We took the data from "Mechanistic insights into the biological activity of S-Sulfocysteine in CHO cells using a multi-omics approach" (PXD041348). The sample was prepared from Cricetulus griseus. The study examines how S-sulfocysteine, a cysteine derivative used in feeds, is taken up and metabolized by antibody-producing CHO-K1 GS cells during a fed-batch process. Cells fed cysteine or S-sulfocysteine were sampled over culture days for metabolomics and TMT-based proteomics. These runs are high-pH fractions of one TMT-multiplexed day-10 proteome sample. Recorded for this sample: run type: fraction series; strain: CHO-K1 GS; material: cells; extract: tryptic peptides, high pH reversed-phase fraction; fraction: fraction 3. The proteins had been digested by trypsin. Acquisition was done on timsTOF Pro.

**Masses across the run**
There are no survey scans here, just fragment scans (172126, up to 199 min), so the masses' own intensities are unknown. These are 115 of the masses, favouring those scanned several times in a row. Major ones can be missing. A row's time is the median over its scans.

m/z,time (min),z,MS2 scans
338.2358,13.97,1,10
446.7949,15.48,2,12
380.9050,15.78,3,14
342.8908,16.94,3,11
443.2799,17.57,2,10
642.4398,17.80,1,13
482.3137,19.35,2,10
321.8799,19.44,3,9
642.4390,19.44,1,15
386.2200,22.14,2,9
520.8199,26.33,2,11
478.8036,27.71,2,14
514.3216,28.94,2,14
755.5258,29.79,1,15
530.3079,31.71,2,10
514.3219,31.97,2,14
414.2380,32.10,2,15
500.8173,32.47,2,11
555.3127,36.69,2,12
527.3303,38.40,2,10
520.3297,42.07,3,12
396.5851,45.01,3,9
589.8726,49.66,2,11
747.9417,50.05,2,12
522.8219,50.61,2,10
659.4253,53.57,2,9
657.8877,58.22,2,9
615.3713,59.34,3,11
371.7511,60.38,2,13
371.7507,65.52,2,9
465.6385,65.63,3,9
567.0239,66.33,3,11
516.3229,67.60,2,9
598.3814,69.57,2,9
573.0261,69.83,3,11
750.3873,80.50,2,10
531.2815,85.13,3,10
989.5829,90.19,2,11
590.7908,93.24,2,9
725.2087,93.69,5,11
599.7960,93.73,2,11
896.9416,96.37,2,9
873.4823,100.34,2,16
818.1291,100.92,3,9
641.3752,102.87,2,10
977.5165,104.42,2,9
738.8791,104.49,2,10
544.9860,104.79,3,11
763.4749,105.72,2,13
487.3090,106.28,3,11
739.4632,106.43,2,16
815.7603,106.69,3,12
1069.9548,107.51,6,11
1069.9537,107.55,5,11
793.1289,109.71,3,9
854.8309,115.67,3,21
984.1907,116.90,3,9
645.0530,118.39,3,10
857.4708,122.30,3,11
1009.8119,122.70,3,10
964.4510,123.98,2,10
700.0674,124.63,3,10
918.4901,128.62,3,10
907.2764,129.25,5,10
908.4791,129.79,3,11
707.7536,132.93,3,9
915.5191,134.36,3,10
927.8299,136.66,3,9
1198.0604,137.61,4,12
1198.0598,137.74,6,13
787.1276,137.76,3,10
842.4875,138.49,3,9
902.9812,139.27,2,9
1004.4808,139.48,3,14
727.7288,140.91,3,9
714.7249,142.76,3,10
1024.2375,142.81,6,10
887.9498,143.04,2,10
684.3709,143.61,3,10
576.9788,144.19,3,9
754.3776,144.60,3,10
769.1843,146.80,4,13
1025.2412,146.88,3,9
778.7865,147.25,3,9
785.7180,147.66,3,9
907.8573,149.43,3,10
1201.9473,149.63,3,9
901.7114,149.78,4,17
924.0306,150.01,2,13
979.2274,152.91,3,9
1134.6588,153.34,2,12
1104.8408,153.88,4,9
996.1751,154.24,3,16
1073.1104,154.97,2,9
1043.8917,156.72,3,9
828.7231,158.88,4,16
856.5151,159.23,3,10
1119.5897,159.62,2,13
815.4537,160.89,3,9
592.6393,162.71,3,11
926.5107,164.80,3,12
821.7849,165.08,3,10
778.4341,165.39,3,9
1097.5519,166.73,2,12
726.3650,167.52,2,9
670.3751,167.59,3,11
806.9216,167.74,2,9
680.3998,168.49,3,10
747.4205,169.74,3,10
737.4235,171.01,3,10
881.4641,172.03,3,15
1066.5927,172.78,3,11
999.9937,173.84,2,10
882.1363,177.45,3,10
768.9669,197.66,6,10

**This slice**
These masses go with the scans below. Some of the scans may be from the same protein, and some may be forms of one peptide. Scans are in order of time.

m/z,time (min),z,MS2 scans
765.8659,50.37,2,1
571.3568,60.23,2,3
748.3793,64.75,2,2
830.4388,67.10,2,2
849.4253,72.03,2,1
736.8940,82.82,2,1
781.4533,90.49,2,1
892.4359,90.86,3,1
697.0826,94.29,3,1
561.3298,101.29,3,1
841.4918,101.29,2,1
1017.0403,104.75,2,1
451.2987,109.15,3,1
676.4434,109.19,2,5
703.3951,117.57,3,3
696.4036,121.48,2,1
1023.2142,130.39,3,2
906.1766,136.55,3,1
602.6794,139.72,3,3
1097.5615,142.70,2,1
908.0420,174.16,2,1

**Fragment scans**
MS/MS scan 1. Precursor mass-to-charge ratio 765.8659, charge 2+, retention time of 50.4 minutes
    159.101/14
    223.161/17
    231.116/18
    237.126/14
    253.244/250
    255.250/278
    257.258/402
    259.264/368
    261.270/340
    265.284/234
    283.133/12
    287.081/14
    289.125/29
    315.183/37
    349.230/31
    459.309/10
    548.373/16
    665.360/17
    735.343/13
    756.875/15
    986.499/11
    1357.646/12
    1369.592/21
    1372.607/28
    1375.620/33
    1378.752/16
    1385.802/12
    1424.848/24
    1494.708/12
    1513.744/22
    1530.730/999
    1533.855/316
Suggested sequence: [TMTpro]-SC[Carbamidomethyl]IMNSGASGSR
Estimated probability: 0.60
Protein: Disintegrin and metalloproteinase domain-containing protein 9 (I79_004035, G3H1K6), if the peptide is right
Explained peaks:
| m/z | ion |
|---|---|
| 735.343 | y8 |
| 665.360 | b3 |
| 756.875 | parent-H2O^2 |
| 1530.730 | parent |

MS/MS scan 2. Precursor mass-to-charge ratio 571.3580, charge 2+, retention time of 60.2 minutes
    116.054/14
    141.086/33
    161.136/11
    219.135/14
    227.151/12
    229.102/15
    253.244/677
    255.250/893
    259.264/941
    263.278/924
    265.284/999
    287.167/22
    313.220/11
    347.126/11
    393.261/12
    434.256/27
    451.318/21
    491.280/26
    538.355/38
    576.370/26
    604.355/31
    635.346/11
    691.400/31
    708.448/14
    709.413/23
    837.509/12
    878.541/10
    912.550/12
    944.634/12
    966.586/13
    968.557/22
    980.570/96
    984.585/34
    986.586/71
Suggested sequence: no peptide assigned

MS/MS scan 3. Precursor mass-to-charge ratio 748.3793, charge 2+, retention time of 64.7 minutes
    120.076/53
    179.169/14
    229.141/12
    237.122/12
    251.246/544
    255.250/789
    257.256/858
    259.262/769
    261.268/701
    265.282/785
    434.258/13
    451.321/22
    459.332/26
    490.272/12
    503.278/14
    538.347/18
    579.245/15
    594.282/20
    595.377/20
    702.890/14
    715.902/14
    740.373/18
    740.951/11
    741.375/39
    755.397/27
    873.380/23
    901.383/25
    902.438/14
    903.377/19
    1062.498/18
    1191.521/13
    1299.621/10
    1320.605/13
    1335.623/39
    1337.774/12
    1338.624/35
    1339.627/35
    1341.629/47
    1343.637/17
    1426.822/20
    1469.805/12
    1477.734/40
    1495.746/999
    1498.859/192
Suggested sequence: [TMTpro]-EC[Carbamidomethyl]FC[Carbamidomethyl]GSK[TMTpro]
Estimated probability: 0.90
Protein: Disintegrin and metalloproteinase domain-containing protein 9 (I79_004035, G3H1K6)
Explained peaks:
| m/z | ion |
|---|---|
| 451.321 | y1 |
| 538.347 | y2 |
| 595.377 | y3 |
| 755.397 | y4 |
| 1062.498 | y6 |
| 434.258 | b1 |
| 594.282 | b2 |
| 901.383 | b4 |
| 1495.746 | parent |

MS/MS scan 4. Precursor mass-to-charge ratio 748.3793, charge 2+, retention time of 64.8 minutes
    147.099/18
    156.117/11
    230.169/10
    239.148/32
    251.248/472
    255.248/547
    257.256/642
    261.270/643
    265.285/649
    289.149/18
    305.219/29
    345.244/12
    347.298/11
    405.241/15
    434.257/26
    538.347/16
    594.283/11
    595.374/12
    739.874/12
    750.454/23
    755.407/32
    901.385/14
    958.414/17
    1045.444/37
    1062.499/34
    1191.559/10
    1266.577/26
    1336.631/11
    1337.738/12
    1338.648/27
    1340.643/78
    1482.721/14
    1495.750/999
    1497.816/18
Same precursor as scan 3 and at about the same time. The peaks in common include scan 3's b1, b2, b4, y2, y3, y4 and y6.
Suggested sequence: [TMTpro]-EC[Carbamidomethyl]FC[Carbamidomethyl]GSK[TMTpro]
Estimated probability: 0.90
Protein: Disintegrin and metalloproteinase domain-containing protein 9 (I79_004035, G3H1K6)
Explained peaks:
| m/z | ion |
|---|---|
| 538.347 | y2 |
| 595.374 | y3 |
| 755.407 | y4 |
| 1062.499 | y6 |
| 434.257 | b1 |
| 594.283 | b2 |
| 901.385 | b4 |
| 958.414 | b5 |
| 1045.444 | b6 |
| 739.874 | parent-NH3^2 |
| 1495.750 | parent |

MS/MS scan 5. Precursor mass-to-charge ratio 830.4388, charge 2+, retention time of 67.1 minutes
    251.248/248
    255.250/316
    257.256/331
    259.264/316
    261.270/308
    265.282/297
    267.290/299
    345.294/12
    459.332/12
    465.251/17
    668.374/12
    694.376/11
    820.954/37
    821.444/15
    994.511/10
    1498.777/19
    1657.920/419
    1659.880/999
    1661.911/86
Suggested sequence: [TMTpro]-C[Carbamidomethyl]ATGNALC[Carbamidomethyl]GK[TMTpro]
Estimated probability: 0.60
Protein: Disintegrin and metalloproteinase domain-containing protein 9 (I79_004035, G3H1K6), if the peptide is right
Explained peaks:
| m/z | ion |
|---|---|
| 668.374 | y3 |
| 465.251 | b1 |
| 821.444 | parent-H2O^2 |
| 1659.880 | parent |

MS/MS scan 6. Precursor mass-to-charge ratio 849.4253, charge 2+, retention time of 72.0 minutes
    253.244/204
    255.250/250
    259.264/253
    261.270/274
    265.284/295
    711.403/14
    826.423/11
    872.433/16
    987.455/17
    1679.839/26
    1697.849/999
Suggested sequence: [TMTpro]-TAFSDC[Carbamidomethyl]TC[Carbamidomethyl]K[TMTpro]
Estimated probability: 0.90
Protein: ADP-ribosylation factor-related protein 1 isoform X1 (Arfrp1, A0A9J7G493)
Explained peaks:
| m/z | ion |
|---|---|
| 872.433 | y4 |
| 987.455 | y5 |
| 711.403 | b4 |
| 826.423 | b5 |
| 1697.849 | parent |

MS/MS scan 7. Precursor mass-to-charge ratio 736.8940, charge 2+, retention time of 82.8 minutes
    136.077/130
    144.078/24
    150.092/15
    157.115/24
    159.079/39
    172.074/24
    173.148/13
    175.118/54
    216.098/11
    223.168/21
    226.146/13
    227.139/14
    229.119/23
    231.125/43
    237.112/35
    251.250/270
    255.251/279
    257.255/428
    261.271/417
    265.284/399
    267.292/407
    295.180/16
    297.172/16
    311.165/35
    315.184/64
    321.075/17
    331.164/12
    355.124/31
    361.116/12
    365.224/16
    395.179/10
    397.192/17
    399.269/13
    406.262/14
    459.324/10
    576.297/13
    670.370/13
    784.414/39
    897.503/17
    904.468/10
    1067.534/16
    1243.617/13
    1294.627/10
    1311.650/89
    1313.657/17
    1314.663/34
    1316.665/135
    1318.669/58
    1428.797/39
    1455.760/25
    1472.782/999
Suggested sequence: [TMTpro]-TYTNLC[Carbamidomethyl]QLR
Estimated probability: 0.90
Protein: Serine protease HTRA1 (Htra1, A0A8C2MY60)
Explained peaks:
| m/z | ion |
|---|---|
| 175.118 | y1 |
| 576.297 | y4 |
| 904.468 | y7 |
| 1067.534 | y8 |
| 406.262 | b1 |
| 670.370 | b3 |
| 784.414 | b4 |
| 897.503 | b5 |
| 1472.782 | parent |
| 136.077 | imm Y |

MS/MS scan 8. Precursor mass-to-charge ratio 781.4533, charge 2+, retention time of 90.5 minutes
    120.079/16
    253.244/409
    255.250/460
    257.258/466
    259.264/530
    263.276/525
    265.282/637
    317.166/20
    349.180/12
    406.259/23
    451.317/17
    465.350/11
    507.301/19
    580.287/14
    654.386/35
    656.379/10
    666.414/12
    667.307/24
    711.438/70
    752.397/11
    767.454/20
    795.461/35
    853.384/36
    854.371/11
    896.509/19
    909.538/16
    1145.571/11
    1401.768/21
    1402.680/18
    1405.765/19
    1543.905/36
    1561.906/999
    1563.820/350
Suggested sequence: [TMTpro]-TTFLEQSK[TMTpro]
Estimated probability: 0.90
Protein: ADP-ribosylation factor-related protein 1 isoform X1 (Arfrp1, A0A9J7G493)
Explained peaks:
| m/z | ion |
|---|---|
| 451.317 | y1 |
| 666.414 | y3 |
| 795.461 | y4 |
| 406.259 | b1 |
| 507.301 | b2 |
| 654.386 | b3 |
| 767.454 | b4 |
| 896.509 | b5 |
| 1561.906 | parent |
| 120.079 | imm F |

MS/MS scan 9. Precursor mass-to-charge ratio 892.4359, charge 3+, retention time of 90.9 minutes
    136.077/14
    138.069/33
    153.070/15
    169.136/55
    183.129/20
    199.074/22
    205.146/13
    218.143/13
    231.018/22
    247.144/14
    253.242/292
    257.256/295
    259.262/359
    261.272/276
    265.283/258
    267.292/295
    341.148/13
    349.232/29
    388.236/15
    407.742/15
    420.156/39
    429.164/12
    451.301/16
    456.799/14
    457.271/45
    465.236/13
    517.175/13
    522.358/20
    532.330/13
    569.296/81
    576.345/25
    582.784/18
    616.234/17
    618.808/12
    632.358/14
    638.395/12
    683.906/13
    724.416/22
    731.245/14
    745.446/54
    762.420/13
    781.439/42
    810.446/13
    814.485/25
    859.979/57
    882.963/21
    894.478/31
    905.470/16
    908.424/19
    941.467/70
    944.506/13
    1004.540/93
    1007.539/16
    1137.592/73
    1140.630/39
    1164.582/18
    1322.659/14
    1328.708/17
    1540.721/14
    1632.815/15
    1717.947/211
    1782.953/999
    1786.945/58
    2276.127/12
Suggested sequence: [TMTpro]-AQAGLC[Carbamidomethyl]VC[Carbamidomethyl]ASSEPVC[Carbamidomethyl]GSDAK[TMTpro]
Estimated probability: 0.90
Protein: Serine protease HTRA1 (Htra1, A0A8C2MY60)
Explained peaks:
| m/z | ion |
|---|---|
| 522.358 | y2 |
| 724.416 | y4 |
| 781.439 | y5 |
| 941.467 | y6 |
| 1137.592 | y8 |
| 569.296 | y8^2 |
| 632.358 | b4 |
| 745.446 | b5 |
| 905.470 | b6 |
| 1004.540 | b7 |
| 1164.582 | b8 |
| 1322.659 | b10 |

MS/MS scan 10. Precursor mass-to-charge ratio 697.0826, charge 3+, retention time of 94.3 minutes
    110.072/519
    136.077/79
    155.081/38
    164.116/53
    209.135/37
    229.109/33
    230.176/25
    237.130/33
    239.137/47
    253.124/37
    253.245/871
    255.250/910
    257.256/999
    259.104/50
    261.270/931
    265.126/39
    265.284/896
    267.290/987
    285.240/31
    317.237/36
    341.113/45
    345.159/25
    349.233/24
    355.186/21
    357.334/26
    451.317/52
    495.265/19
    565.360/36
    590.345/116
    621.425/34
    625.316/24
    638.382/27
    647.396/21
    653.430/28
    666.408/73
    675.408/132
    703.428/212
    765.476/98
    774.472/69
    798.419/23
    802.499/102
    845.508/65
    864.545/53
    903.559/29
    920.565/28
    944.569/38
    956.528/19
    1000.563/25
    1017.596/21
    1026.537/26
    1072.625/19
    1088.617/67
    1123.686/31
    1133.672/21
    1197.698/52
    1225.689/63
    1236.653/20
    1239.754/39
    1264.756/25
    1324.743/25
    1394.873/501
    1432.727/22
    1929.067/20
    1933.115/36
Suggested sequence: [TMTpro]-DGLIVTNAHVVTNK[TMTpro]
Estimated probability: 0.99
Protein: Serine protease HTRA1 (Htra1, A0A8C2MY60)
Explained peaks:
| m/z | ion |
|---|---|
| 451.317 | y1 |
| 565.360 | y2 |
| 666.408 | y3 |
| 765.476 | y4 |
| 864.545 | y5 |
| 1072.625 | y7 |
| 590.345 | b3 |
| 703.428 | b4 |
| 802.499 | b5 |
| 903.559 | b6 |
| 1017.596 | b7 |
| 1088.617 | b8 |
| 1225.689 | b9 |
| 1324.743 | b10 |
| 1000.563 | b7-NH3 |
| 110.072 | imm H |

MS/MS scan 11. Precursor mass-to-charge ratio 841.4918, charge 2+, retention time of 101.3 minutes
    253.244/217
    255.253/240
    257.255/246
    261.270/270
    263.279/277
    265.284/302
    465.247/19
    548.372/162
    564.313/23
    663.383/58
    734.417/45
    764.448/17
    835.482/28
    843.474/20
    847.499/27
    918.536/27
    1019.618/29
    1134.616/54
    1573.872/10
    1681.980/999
Suggested sequence: [TMTpro]-C[Carbamidomethyl]VVALATDPK[TMTpro]
Estimated probability: 0.99
Protein: Dehydrogenase/reductase 1 (Dhrs1, G3HDD0)
Explained peaks:
| m/z | ion |
|---|---|
| 548.372 | y2 |
| 764.448 | y4 |
| 835.482 | y5 |
| 1019.618 | y7 |
| 465.247 | b1 |
| 564.313 | b2 |
| 663.383 | b3 |
| 734.417 | b4 |
| 847.499 | b5 |
| 918.536 | b6 |
| 1134.616 | b8 |
| 1681.980 | parent |

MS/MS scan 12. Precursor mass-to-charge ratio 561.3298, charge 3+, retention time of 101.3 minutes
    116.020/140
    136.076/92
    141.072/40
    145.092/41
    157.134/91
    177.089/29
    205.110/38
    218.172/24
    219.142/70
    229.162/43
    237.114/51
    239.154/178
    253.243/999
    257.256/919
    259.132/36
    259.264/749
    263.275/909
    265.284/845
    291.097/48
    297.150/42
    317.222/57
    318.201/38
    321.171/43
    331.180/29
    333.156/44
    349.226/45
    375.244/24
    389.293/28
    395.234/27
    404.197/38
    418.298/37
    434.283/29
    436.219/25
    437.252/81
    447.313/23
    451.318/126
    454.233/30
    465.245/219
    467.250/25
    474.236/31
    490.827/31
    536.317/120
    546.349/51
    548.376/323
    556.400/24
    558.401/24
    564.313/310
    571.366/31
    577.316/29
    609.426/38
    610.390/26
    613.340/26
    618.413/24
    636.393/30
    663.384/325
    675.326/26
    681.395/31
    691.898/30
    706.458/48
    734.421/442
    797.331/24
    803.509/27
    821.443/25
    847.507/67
Same neutral mass as scan 11, at another charge and at about the same time. Shared peaks include that scan's b1, b2, b3, b4, b5 and y2.
Suggested sequence: [TMTpro]-C[Carbamidomethyl]VVALATDPK[TMTpro]
Estimated probability: 0.99
Protein: Dehydrogenase/reductase 1 (Dhrs1, G3HDD0)
Explained peaks:
| m/z | ion |
|---|---|
| 451.318 | y1 |
| 548.376 | y2 |
| 465.245 | b1 |
| 564.313 | b2 |
| 663.384 | b3 |
| 734.421 | b4 |
| 847.507 | b5 |
| 437.252 | a1 |
| 536.317 | a2 |

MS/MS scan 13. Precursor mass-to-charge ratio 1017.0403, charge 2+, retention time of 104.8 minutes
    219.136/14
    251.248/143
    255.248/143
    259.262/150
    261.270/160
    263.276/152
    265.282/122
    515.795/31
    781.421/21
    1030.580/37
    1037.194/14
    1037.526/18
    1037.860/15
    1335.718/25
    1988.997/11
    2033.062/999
Suggested sequence: [TMTpro]-DC[Carbamidomethyl]LTQAC[Carbamidomethyl]SALTGK[TMTpro]
Estimated probability: 0.60
Protein: ADP-ribosylation factor-related protein 1 isoform X1 (Arfrp1, A0A9J7G493), if the peptide is right
Explained peaks:
| m/z | ion |
|---|---|
| 2033.062 | parent |

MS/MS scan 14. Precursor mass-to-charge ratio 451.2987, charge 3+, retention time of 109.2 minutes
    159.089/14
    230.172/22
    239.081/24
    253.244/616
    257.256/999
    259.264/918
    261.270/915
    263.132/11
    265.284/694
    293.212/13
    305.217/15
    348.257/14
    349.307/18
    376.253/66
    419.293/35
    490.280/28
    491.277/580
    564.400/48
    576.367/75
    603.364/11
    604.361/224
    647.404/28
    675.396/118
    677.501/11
Suggested sequence: [TMTpro]-ADIALIK[TMTpro]
Estimated probability: 0.95
Protein: Serine protease HTRA1 (Htra1, A0A8C2MY60)
Explained peaks:
| m/z | ion |
|---|---|
| 564.400 | y2 |
| 677.501 | y3 |
| 376.253 | b1 |
| 491.277 | b2 |
| 604.361 | b3 |
| 675.396 | b4 |
| 348.257 | a1 |
| 576.367 | a3 |
| 647.404 | a4 |

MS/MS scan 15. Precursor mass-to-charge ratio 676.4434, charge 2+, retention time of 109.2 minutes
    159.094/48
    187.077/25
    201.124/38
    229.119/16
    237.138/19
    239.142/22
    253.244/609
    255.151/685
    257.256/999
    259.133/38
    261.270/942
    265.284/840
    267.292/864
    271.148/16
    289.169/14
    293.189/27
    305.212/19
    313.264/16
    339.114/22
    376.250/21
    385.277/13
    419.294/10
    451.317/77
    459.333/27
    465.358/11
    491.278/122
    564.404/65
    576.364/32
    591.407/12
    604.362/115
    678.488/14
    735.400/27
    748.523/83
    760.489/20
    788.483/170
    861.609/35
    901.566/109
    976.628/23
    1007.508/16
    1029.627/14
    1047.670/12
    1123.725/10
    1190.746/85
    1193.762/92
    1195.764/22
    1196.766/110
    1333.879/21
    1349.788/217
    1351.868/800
Same neutral mass as scan 14, at another charge and at about the same time. Shared peaks include that scan's b1, b2, b3 and y2.
Suggested sequence: [TMTpro]-ADIALIK[TMTpro]
Estimated probability: 0.85
Protein: Serine protease HTRA1 (Htra1, A0A8C2MY60)
Explained peaks:
| m/z | ion |
|---|---|
| 451.317 | y1 |
| 564.404 | y2 |
| 748.523 | y4 |
| 861.609 | y5 |
| 976.628 | y6 |
| 376.250 | b1 |
| 491.278 | b2 |
| 604.362 | b3 |
| 788.483 | b5 |
| 901.566 | b6 |
| 576.364 | a3 |
| 760.489 | a5 |
| 305.212 | intact tag |

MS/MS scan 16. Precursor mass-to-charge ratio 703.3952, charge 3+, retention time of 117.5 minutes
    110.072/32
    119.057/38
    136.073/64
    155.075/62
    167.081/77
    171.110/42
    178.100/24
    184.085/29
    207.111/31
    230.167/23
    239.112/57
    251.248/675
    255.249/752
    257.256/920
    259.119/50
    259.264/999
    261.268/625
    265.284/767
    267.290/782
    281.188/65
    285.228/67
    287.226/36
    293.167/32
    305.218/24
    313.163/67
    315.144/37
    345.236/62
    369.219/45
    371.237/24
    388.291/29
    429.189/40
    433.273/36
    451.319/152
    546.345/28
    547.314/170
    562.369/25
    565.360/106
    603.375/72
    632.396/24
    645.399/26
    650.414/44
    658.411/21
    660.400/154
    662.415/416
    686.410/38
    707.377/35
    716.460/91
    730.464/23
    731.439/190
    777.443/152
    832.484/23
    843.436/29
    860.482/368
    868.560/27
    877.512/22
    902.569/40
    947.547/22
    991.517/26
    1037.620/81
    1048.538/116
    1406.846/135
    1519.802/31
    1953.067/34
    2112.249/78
Suggested sequence: [TMTpro]-QNLAEMGLAVDPNK[TMTpro]
Estimated probability: 0.99
Protein: Nucleolar protein 16 (Nop16, G3H196)
Explained peaks:
| m/z | ion |
|---|---|
| 451.319 | y1 |
| 565.360 | y2 |
| 662.415 | y3 |
| 777.443 | y4 |
| 947.547 | y6 |
| 433.273 | b1 |
| 547.314 | b2 |
| 660.400 | b3 |
| 731.439 | b4 |
| 860.482 | b5 |
| 991.517 | b6 |
| 1048.538 | b7 |
| 632.396 | a3 |
| 832.484 | a5 |

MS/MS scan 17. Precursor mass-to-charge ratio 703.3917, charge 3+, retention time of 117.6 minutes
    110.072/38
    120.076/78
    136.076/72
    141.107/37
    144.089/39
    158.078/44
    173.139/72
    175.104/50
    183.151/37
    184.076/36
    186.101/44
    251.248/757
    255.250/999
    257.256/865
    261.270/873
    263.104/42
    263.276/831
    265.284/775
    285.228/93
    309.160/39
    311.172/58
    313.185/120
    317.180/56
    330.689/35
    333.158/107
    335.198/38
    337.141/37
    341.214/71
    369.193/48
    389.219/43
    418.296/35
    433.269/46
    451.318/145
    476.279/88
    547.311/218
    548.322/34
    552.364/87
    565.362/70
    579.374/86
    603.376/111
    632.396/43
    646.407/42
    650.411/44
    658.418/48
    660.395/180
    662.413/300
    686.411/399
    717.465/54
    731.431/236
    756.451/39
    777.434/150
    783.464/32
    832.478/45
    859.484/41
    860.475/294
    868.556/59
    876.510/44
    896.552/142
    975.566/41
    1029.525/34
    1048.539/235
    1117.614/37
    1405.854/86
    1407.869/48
Same precursor as scan 16 and at about the same time. Recurring here: scan 16's b3, b4, b5, b7, y1, y2, y3 and y4.
Suggested sequence: [TMTpro]-QNLAEMGLAVDPNK[TMTpro]
Estimated probability: 0.99
Protein: Nucleolar protein 16 (Nop16, G3H196)
Explained peaks:
| m/z | ion |
|---|---|
| 451.318 | y1 |
| 565.362 | y2 |
| 662.413 | y3 |
| 777.434 | y4 |
| 389.219 | y4^2 |
| 876.510 | y5 |
| 433.269 | b1 |
| 547.311 | b2 |
| 660.395 | b3 |
| 731.431 | b4 |
| 860.475 | b5 |
| 1048.539 | b7 |
| 859.484 | y5-NH3 |
| 632.396 | a3 |
| 832.478 | a5 |
| 341.214 | internal-GLAV |
Likely co-fragmented peptide: [TMTpro]-NGPLPIPSEGSGFTK[TMTpro], charge 3, m/z 703.73; its peaks: b2 476.279, y2 552.364, b4 686.411, y4 756.451, b5 783.464, b6 896.552

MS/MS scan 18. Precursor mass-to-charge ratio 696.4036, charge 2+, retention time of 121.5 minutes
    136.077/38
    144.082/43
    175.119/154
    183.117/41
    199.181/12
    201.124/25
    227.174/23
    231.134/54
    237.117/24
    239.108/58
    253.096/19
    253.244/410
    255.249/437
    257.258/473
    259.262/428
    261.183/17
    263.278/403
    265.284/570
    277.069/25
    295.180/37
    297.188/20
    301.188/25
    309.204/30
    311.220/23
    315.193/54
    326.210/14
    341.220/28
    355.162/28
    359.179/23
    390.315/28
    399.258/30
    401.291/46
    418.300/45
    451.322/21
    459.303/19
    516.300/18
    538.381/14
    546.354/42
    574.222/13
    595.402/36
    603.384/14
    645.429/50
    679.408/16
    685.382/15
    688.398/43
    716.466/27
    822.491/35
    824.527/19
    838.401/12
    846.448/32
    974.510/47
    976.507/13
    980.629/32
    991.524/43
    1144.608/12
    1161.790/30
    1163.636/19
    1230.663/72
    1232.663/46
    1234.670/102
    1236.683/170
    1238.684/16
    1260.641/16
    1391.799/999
Suggested sequence: [TMTpro]-LQVAC[Carbamidomethyl]DLLR
Estimated probability: 0.90
Protein: Conserved oligomeric Golgi complex subunit 5 (Cog5, A0A8C2QH74)
Explained peaks:
| m/z | ion |
|---|---|
| 175.119 | y1 |
| 401.291 | y3 |
| 846.448 | y7 |
| 974.510 | y8 |
| 418.300 | b1 |
| 546.354 | b2 |
| 645.429 | b3 |
| 716.466 | b4 |
| 991.524 | b6 |
| 1391.799 | parent |

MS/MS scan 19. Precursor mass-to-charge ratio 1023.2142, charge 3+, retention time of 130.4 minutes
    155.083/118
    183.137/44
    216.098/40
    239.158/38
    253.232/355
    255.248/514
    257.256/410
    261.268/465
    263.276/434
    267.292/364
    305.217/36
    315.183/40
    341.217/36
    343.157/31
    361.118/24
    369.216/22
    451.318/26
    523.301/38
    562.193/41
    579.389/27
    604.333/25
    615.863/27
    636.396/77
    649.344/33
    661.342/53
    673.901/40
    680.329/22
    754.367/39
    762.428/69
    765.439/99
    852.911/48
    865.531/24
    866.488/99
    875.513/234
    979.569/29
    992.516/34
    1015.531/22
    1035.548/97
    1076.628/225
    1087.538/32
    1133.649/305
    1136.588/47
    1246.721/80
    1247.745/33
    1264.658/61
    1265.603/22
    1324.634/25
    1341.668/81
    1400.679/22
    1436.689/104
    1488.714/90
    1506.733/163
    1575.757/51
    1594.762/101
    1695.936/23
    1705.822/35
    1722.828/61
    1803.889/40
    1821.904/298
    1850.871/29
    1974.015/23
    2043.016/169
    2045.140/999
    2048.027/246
Suggested sequence: [TMTpro]-SEQLLC[Carbamidomethyl]TQGDASQVIGPLTEGQK[TMTpro]
Estimated probability: 0.99
Protein: Conserved oligomeric Golgi complex subunit 5 (Cog5, A0A8C2QH74)
Explained peaks:
| m/z | ion |
|---|---|
| 451.318 | y1 |
| 636.396 | y3 |
| 765.439 | y4 |
| 866.488 | y5 |
| 979.569 | y6 |
| 1076.628 | y7 |
| 1133.649 | y8 |
| 1246.721 | y9 |
| 649.344 | b3 |
| 762.428 | b4 |
| 875.513 | b5 |
| 1035.548 | b6 |
| 1136.588 | b7 |
| 1264.658 | b8 |
| 1436.689 | b10 |
| 1594.762 | b12 |
| 1722.828 | b13 |
| 1821.904 | b14 |
| 1803.889 | b14-H2O |
| 341.217 | internal-QVI |

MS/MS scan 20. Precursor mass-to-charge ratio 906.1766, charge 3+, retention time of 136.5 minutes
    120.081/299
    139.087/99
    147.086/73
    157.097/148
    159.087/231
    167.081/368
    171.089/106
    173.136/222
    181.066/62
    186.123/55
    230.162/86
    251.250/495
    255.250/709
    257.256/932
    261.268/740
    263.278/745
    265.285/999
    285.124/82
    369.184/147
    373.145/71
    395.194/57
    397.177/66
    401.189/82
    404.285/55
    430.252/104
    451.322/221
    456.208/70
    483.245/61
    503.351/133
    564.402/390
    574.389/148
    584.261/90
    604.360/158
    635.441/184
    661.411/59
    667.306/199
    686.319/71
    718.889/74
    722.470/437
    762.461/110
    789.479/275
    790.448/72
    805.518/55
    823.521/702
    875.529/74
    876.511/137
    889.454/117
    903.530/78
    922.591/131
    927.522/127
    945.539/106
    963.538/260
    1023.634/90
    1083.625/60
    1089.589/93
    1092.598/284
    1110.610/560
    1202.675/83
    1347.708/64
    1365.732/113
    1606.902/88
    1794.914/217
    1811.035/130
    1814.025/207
Suggested sequence: [TMTpro]-VVASQSSFPSAAEQTVTSALK[TMTpro]
Estimated probability: 0.99
Protein: Conserved oligomeric Golgi complex subunit 5 (Cog5, A0A8C2QH74)
Explained peaks:
| m/z | ion |
|---|---|
| 451.322 | y1 |
| 564.402 | y2 |
| 635.441 | y3 |
| 722.470 | y4 |
| 823.521 | y5 |
| 922.591 | y6 |
| 1023.634 | y7 |
| 1606.902 | y13 |
| 404.285 | b1 |
| 503.351 | b2 |
| 574.389 | b3 |
| 661.411 | b4 |
| 789.479 | b5 |
| 876.511 | b6 |
| 963.538 | b7 |
| 1110.610 | b8 |
| 1365.732 | b11 |
| 1794.914 | b15 |
| 805.518 | y5-H2O |
| 945.539 | b7-H2O |
| 1092.598 | b8-H2O |
| 1347.708 | b11-H2O |
| 456.208 | internal-PSAAE |
| 120.081 | imm F |

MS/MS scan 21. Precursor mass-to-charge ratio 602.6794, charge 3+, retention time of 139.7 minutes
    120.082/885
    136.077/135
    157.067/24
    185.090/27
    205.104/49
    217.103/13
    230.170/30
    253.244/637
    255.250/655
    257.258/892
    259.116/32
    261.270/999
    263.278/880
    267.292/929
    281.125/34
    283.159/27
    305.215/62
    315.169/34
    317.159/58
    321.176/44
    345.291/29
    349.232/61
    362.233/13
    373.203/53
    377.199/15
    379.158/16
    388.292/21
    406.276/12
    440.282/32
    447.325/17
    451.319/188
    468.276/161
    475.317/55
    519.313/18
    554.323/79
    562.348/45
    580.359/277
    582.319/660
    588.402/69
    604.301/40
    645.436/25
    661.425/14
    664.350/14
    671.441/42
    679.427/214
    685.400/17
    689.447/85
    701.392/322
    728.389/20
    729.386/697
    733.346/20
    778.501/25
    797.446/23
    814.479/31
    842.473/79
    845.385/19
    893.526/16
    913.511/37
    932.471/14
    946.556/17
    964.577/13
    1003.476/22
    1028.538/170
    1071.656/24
Suggested sequence: [TMTpro]-YNFIADVVEK[TMTpro]
Estimated probability: 0.99
Protein: Serine protease HTRA1 (Htra1, A0A8C2MY60)
Explained peaks:
| m/z | ion |
|---|---|
| 451.319 | y1 |
| 580.359 | y2 |
| 679.427 | y3 |
| 778.501 | y4 |
| 893.526 | y5 |
| 468.276 | b1 |
| 582.319 | b2 |
| 729.386 | b3 |
| 842.473 | b4 |
| 913.511 | b5 |
| 1028.538 | b6 |
| 562.348 | y2-H2O |
| 661.425 | y3-H2O |
| 946.556 | y6-H2O |
| 440.282 | a1 |
| 554.323 | a2 |
| 701.392 | a3 |
| 814.479 | a4 |
| 120.082 | imm F |
| 136.077 | imm Y |
| 305.215 | intact tag |
Likely co-fragmented peptide: [TMTpro]-GLITIAAQELSDNR, charge 3, m/z 602.34; its peaks: b2 475.317, b3 588.402, y5 604.301, b4 689.447, y6 733.346, y9 1003.476

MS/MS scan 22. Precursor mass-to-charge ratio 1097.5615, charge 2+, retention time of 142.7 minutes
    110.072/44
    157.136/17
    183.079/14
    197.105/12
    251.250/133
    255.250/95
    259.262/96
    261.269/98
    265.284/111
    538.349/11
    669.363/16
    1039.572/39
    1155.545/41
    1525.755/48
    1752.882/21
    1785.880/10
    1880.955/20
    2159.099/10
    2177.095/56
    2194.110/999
Suggested sequence: [Acetyl]-SAIQNLHSFDPFADASK[TMTpro]
Estimated probability: 0.90
Protein: a variant or close relative of Eukaryotic translation initiation factor 1B (Eif1b, A0A8C2LMN3)
Explained peaks:
| m/z | ion |
|---|---|
| 538.349 | y2 |
| 1039.572 | y7 |
| 1525.755 | y11 |
| 1752.882 | y13 |
| 1880.955 | y14 |
| 669.363 | b6 |
| 1155.545 | b10 |
| 183.079 | b2-H2O |
| 2194.110 | parent |
| 110.072 | imm H |

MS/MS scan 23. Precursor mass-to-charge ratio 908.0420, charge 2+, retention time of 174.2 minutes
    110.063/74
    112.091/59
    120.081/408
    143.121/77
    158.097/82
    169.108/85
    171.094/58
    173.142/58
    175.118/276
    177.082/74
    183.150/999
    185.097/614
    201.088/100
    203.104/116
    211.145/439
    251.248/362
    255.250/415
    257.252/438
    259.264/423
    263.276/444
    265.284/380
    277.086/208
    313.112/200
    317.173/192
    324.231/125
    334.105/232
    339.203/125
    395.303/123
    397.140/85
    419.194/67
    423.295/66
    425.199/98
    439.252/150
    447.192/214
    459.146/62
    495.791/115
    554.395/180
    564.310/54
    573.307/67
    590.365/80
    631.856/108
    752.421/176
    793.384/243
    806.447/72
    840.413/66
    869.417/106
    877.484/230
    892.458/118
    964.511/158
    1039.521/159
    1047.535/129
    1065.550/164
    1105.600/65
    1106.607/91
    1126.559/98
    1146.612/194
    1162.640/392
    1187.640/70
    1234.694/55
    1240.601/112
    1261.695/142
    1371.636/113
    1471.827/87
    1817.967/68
Suggested sequence: [TMTpro]-VVSSEALDGVPILVL
Estimated probability: 0.75
Protein: ADP-ribosylation factor-related protein 1 isoform X1 (Arfrp1, A0A9J7G493), if the peptide is right
Explained peaks:
| m/z | ion |
|---|---|
| 554.395 | y5 |
| 806.447 | b5 |
| 877.484 | b6 |
| 1105.600 | b8 |
| 1162.640 | b9 |
| 1261.695 | b10 |
| 1471.827 | b12 |

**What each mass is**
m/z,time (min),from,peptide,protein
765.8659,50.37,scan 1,[TMTpro]-SC[Carbamidomethyl]IMNSGASGSR (uncertain),"Disintegrin and metalloproteinase domain-containing protein 9 (G3H1K6), if the peptide is right"
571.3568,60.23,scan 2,unassigned,-
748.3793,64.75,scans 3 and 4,[TMTpro]-EC[Carbamidomethyl]FC[Carbamidomethyl]GSK[TMTpro],Disintegrin and metalloproteinase domain-containing protein 9 (G3H1K6)
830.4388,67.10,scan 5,[TMTpro]-C[Carbamidomethyl]ATGNALC[Carbamidomethyl]GK[TMTpro] (uncertain),"Disintegrin and metalloproteinase domain-containing protein 9 (G3H1K6), if the peptide is right"
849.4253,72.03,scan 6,[TMTpro]-TAFSDC[Carbamidomethyl]TC[Carbamidomethyl]K[TMTpro],Arfrp1
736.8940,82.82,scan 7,[TMTpro]-TYTNLC[Carbamidomethyl]QLR,Htra1
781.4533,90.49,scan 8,[TMTpro]-TTFLEQSK[TMTpro],Arfrp1
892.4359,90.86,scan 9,[TMTpro]-AQAGLC[Carbamidomethyl]VC[Carbamidomethyl]ASSEPVC[Carbamidomethyl]GSDAK[TMTpro],Htra1
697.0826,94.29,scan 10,[TMTpro]-DGLIVTNAHVVTNK[TMTpro],Htra1
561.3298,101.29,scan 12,[TMTpro]-C[Carbamidomethyl]VVALATDPK[TMTpro],Dhrs1
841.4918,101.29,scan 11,[TMTpro]-C[Carbamidomethyl]VVALATDPK[TMTpro],Dhrs1
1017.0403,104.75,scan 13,[TMTpro]-DC[Carbamidomethyl]LTQAC[Carbamidomethyl]SALTGK[TMTpro] (uncertain),"Arfrp1, if the peptide is right"
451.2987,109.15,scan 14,[TMTpro]-ADIALIK[TMTpro],Htra1
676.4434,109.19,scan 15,[TMTpro]-ADIALIK[TMTpro],Htra1
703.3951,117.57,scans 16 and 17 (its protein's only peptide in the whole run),[TMTpro]-QNLAEMGLAVDPNK[TMTpro],Nop16 (rests on one peptide)
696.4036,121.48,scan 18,[TMTpro]-LQVAC[Carbamidomethyl]DLLR,Cog5
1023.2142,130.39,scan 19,[TMTpro]-SEQLLC[Carbamidomethyl]TQGDASQVIGPLTEGQK[TMTpro],Cog5
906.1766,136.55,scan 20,[TMTpro]-VVASQSSFPSAAEQTVTSALK[TMTpro],Cog5
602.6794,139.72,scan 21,[TMTpro]-YNFIADVVEK[TMTpro],Htra1
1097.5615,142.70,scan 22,[Acetyl]-SAIQNLHSFDPFADASK[TMTpro],a variant or close relative of Eif1b
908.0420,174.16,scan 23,[TMTpro]-VVSSEALDGVPILVL (uncertain),"Arfrp1, if the peptide is right"

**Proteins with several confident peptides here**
- Scans 6 and 8: 2 peptides of ADP-ribosylation factor-related protein 1 isoform X1 (Arfrp1, A0A9J7G493). These scans cover residues 31-38 and 168-176 of its 220 residues. Scans 13 and 23 may belong here too.
- Scans 7, 9, 10, 14, 15 and 21: 5 peptides of Serine protease HTRA1 (Htra1, A0A8C2MY60). These scans cover residues 105-133, 169-178, 212-225 and 249-255 of its 480 residues.
- Scans 18, 19 and 20: 3 peptides of Conserved oligomeric Golgi complex subunit 5 (Cog5, A0A8C2QH74). These scans cover residues 138-146, 522-544 and 563-583 of its 829 residues.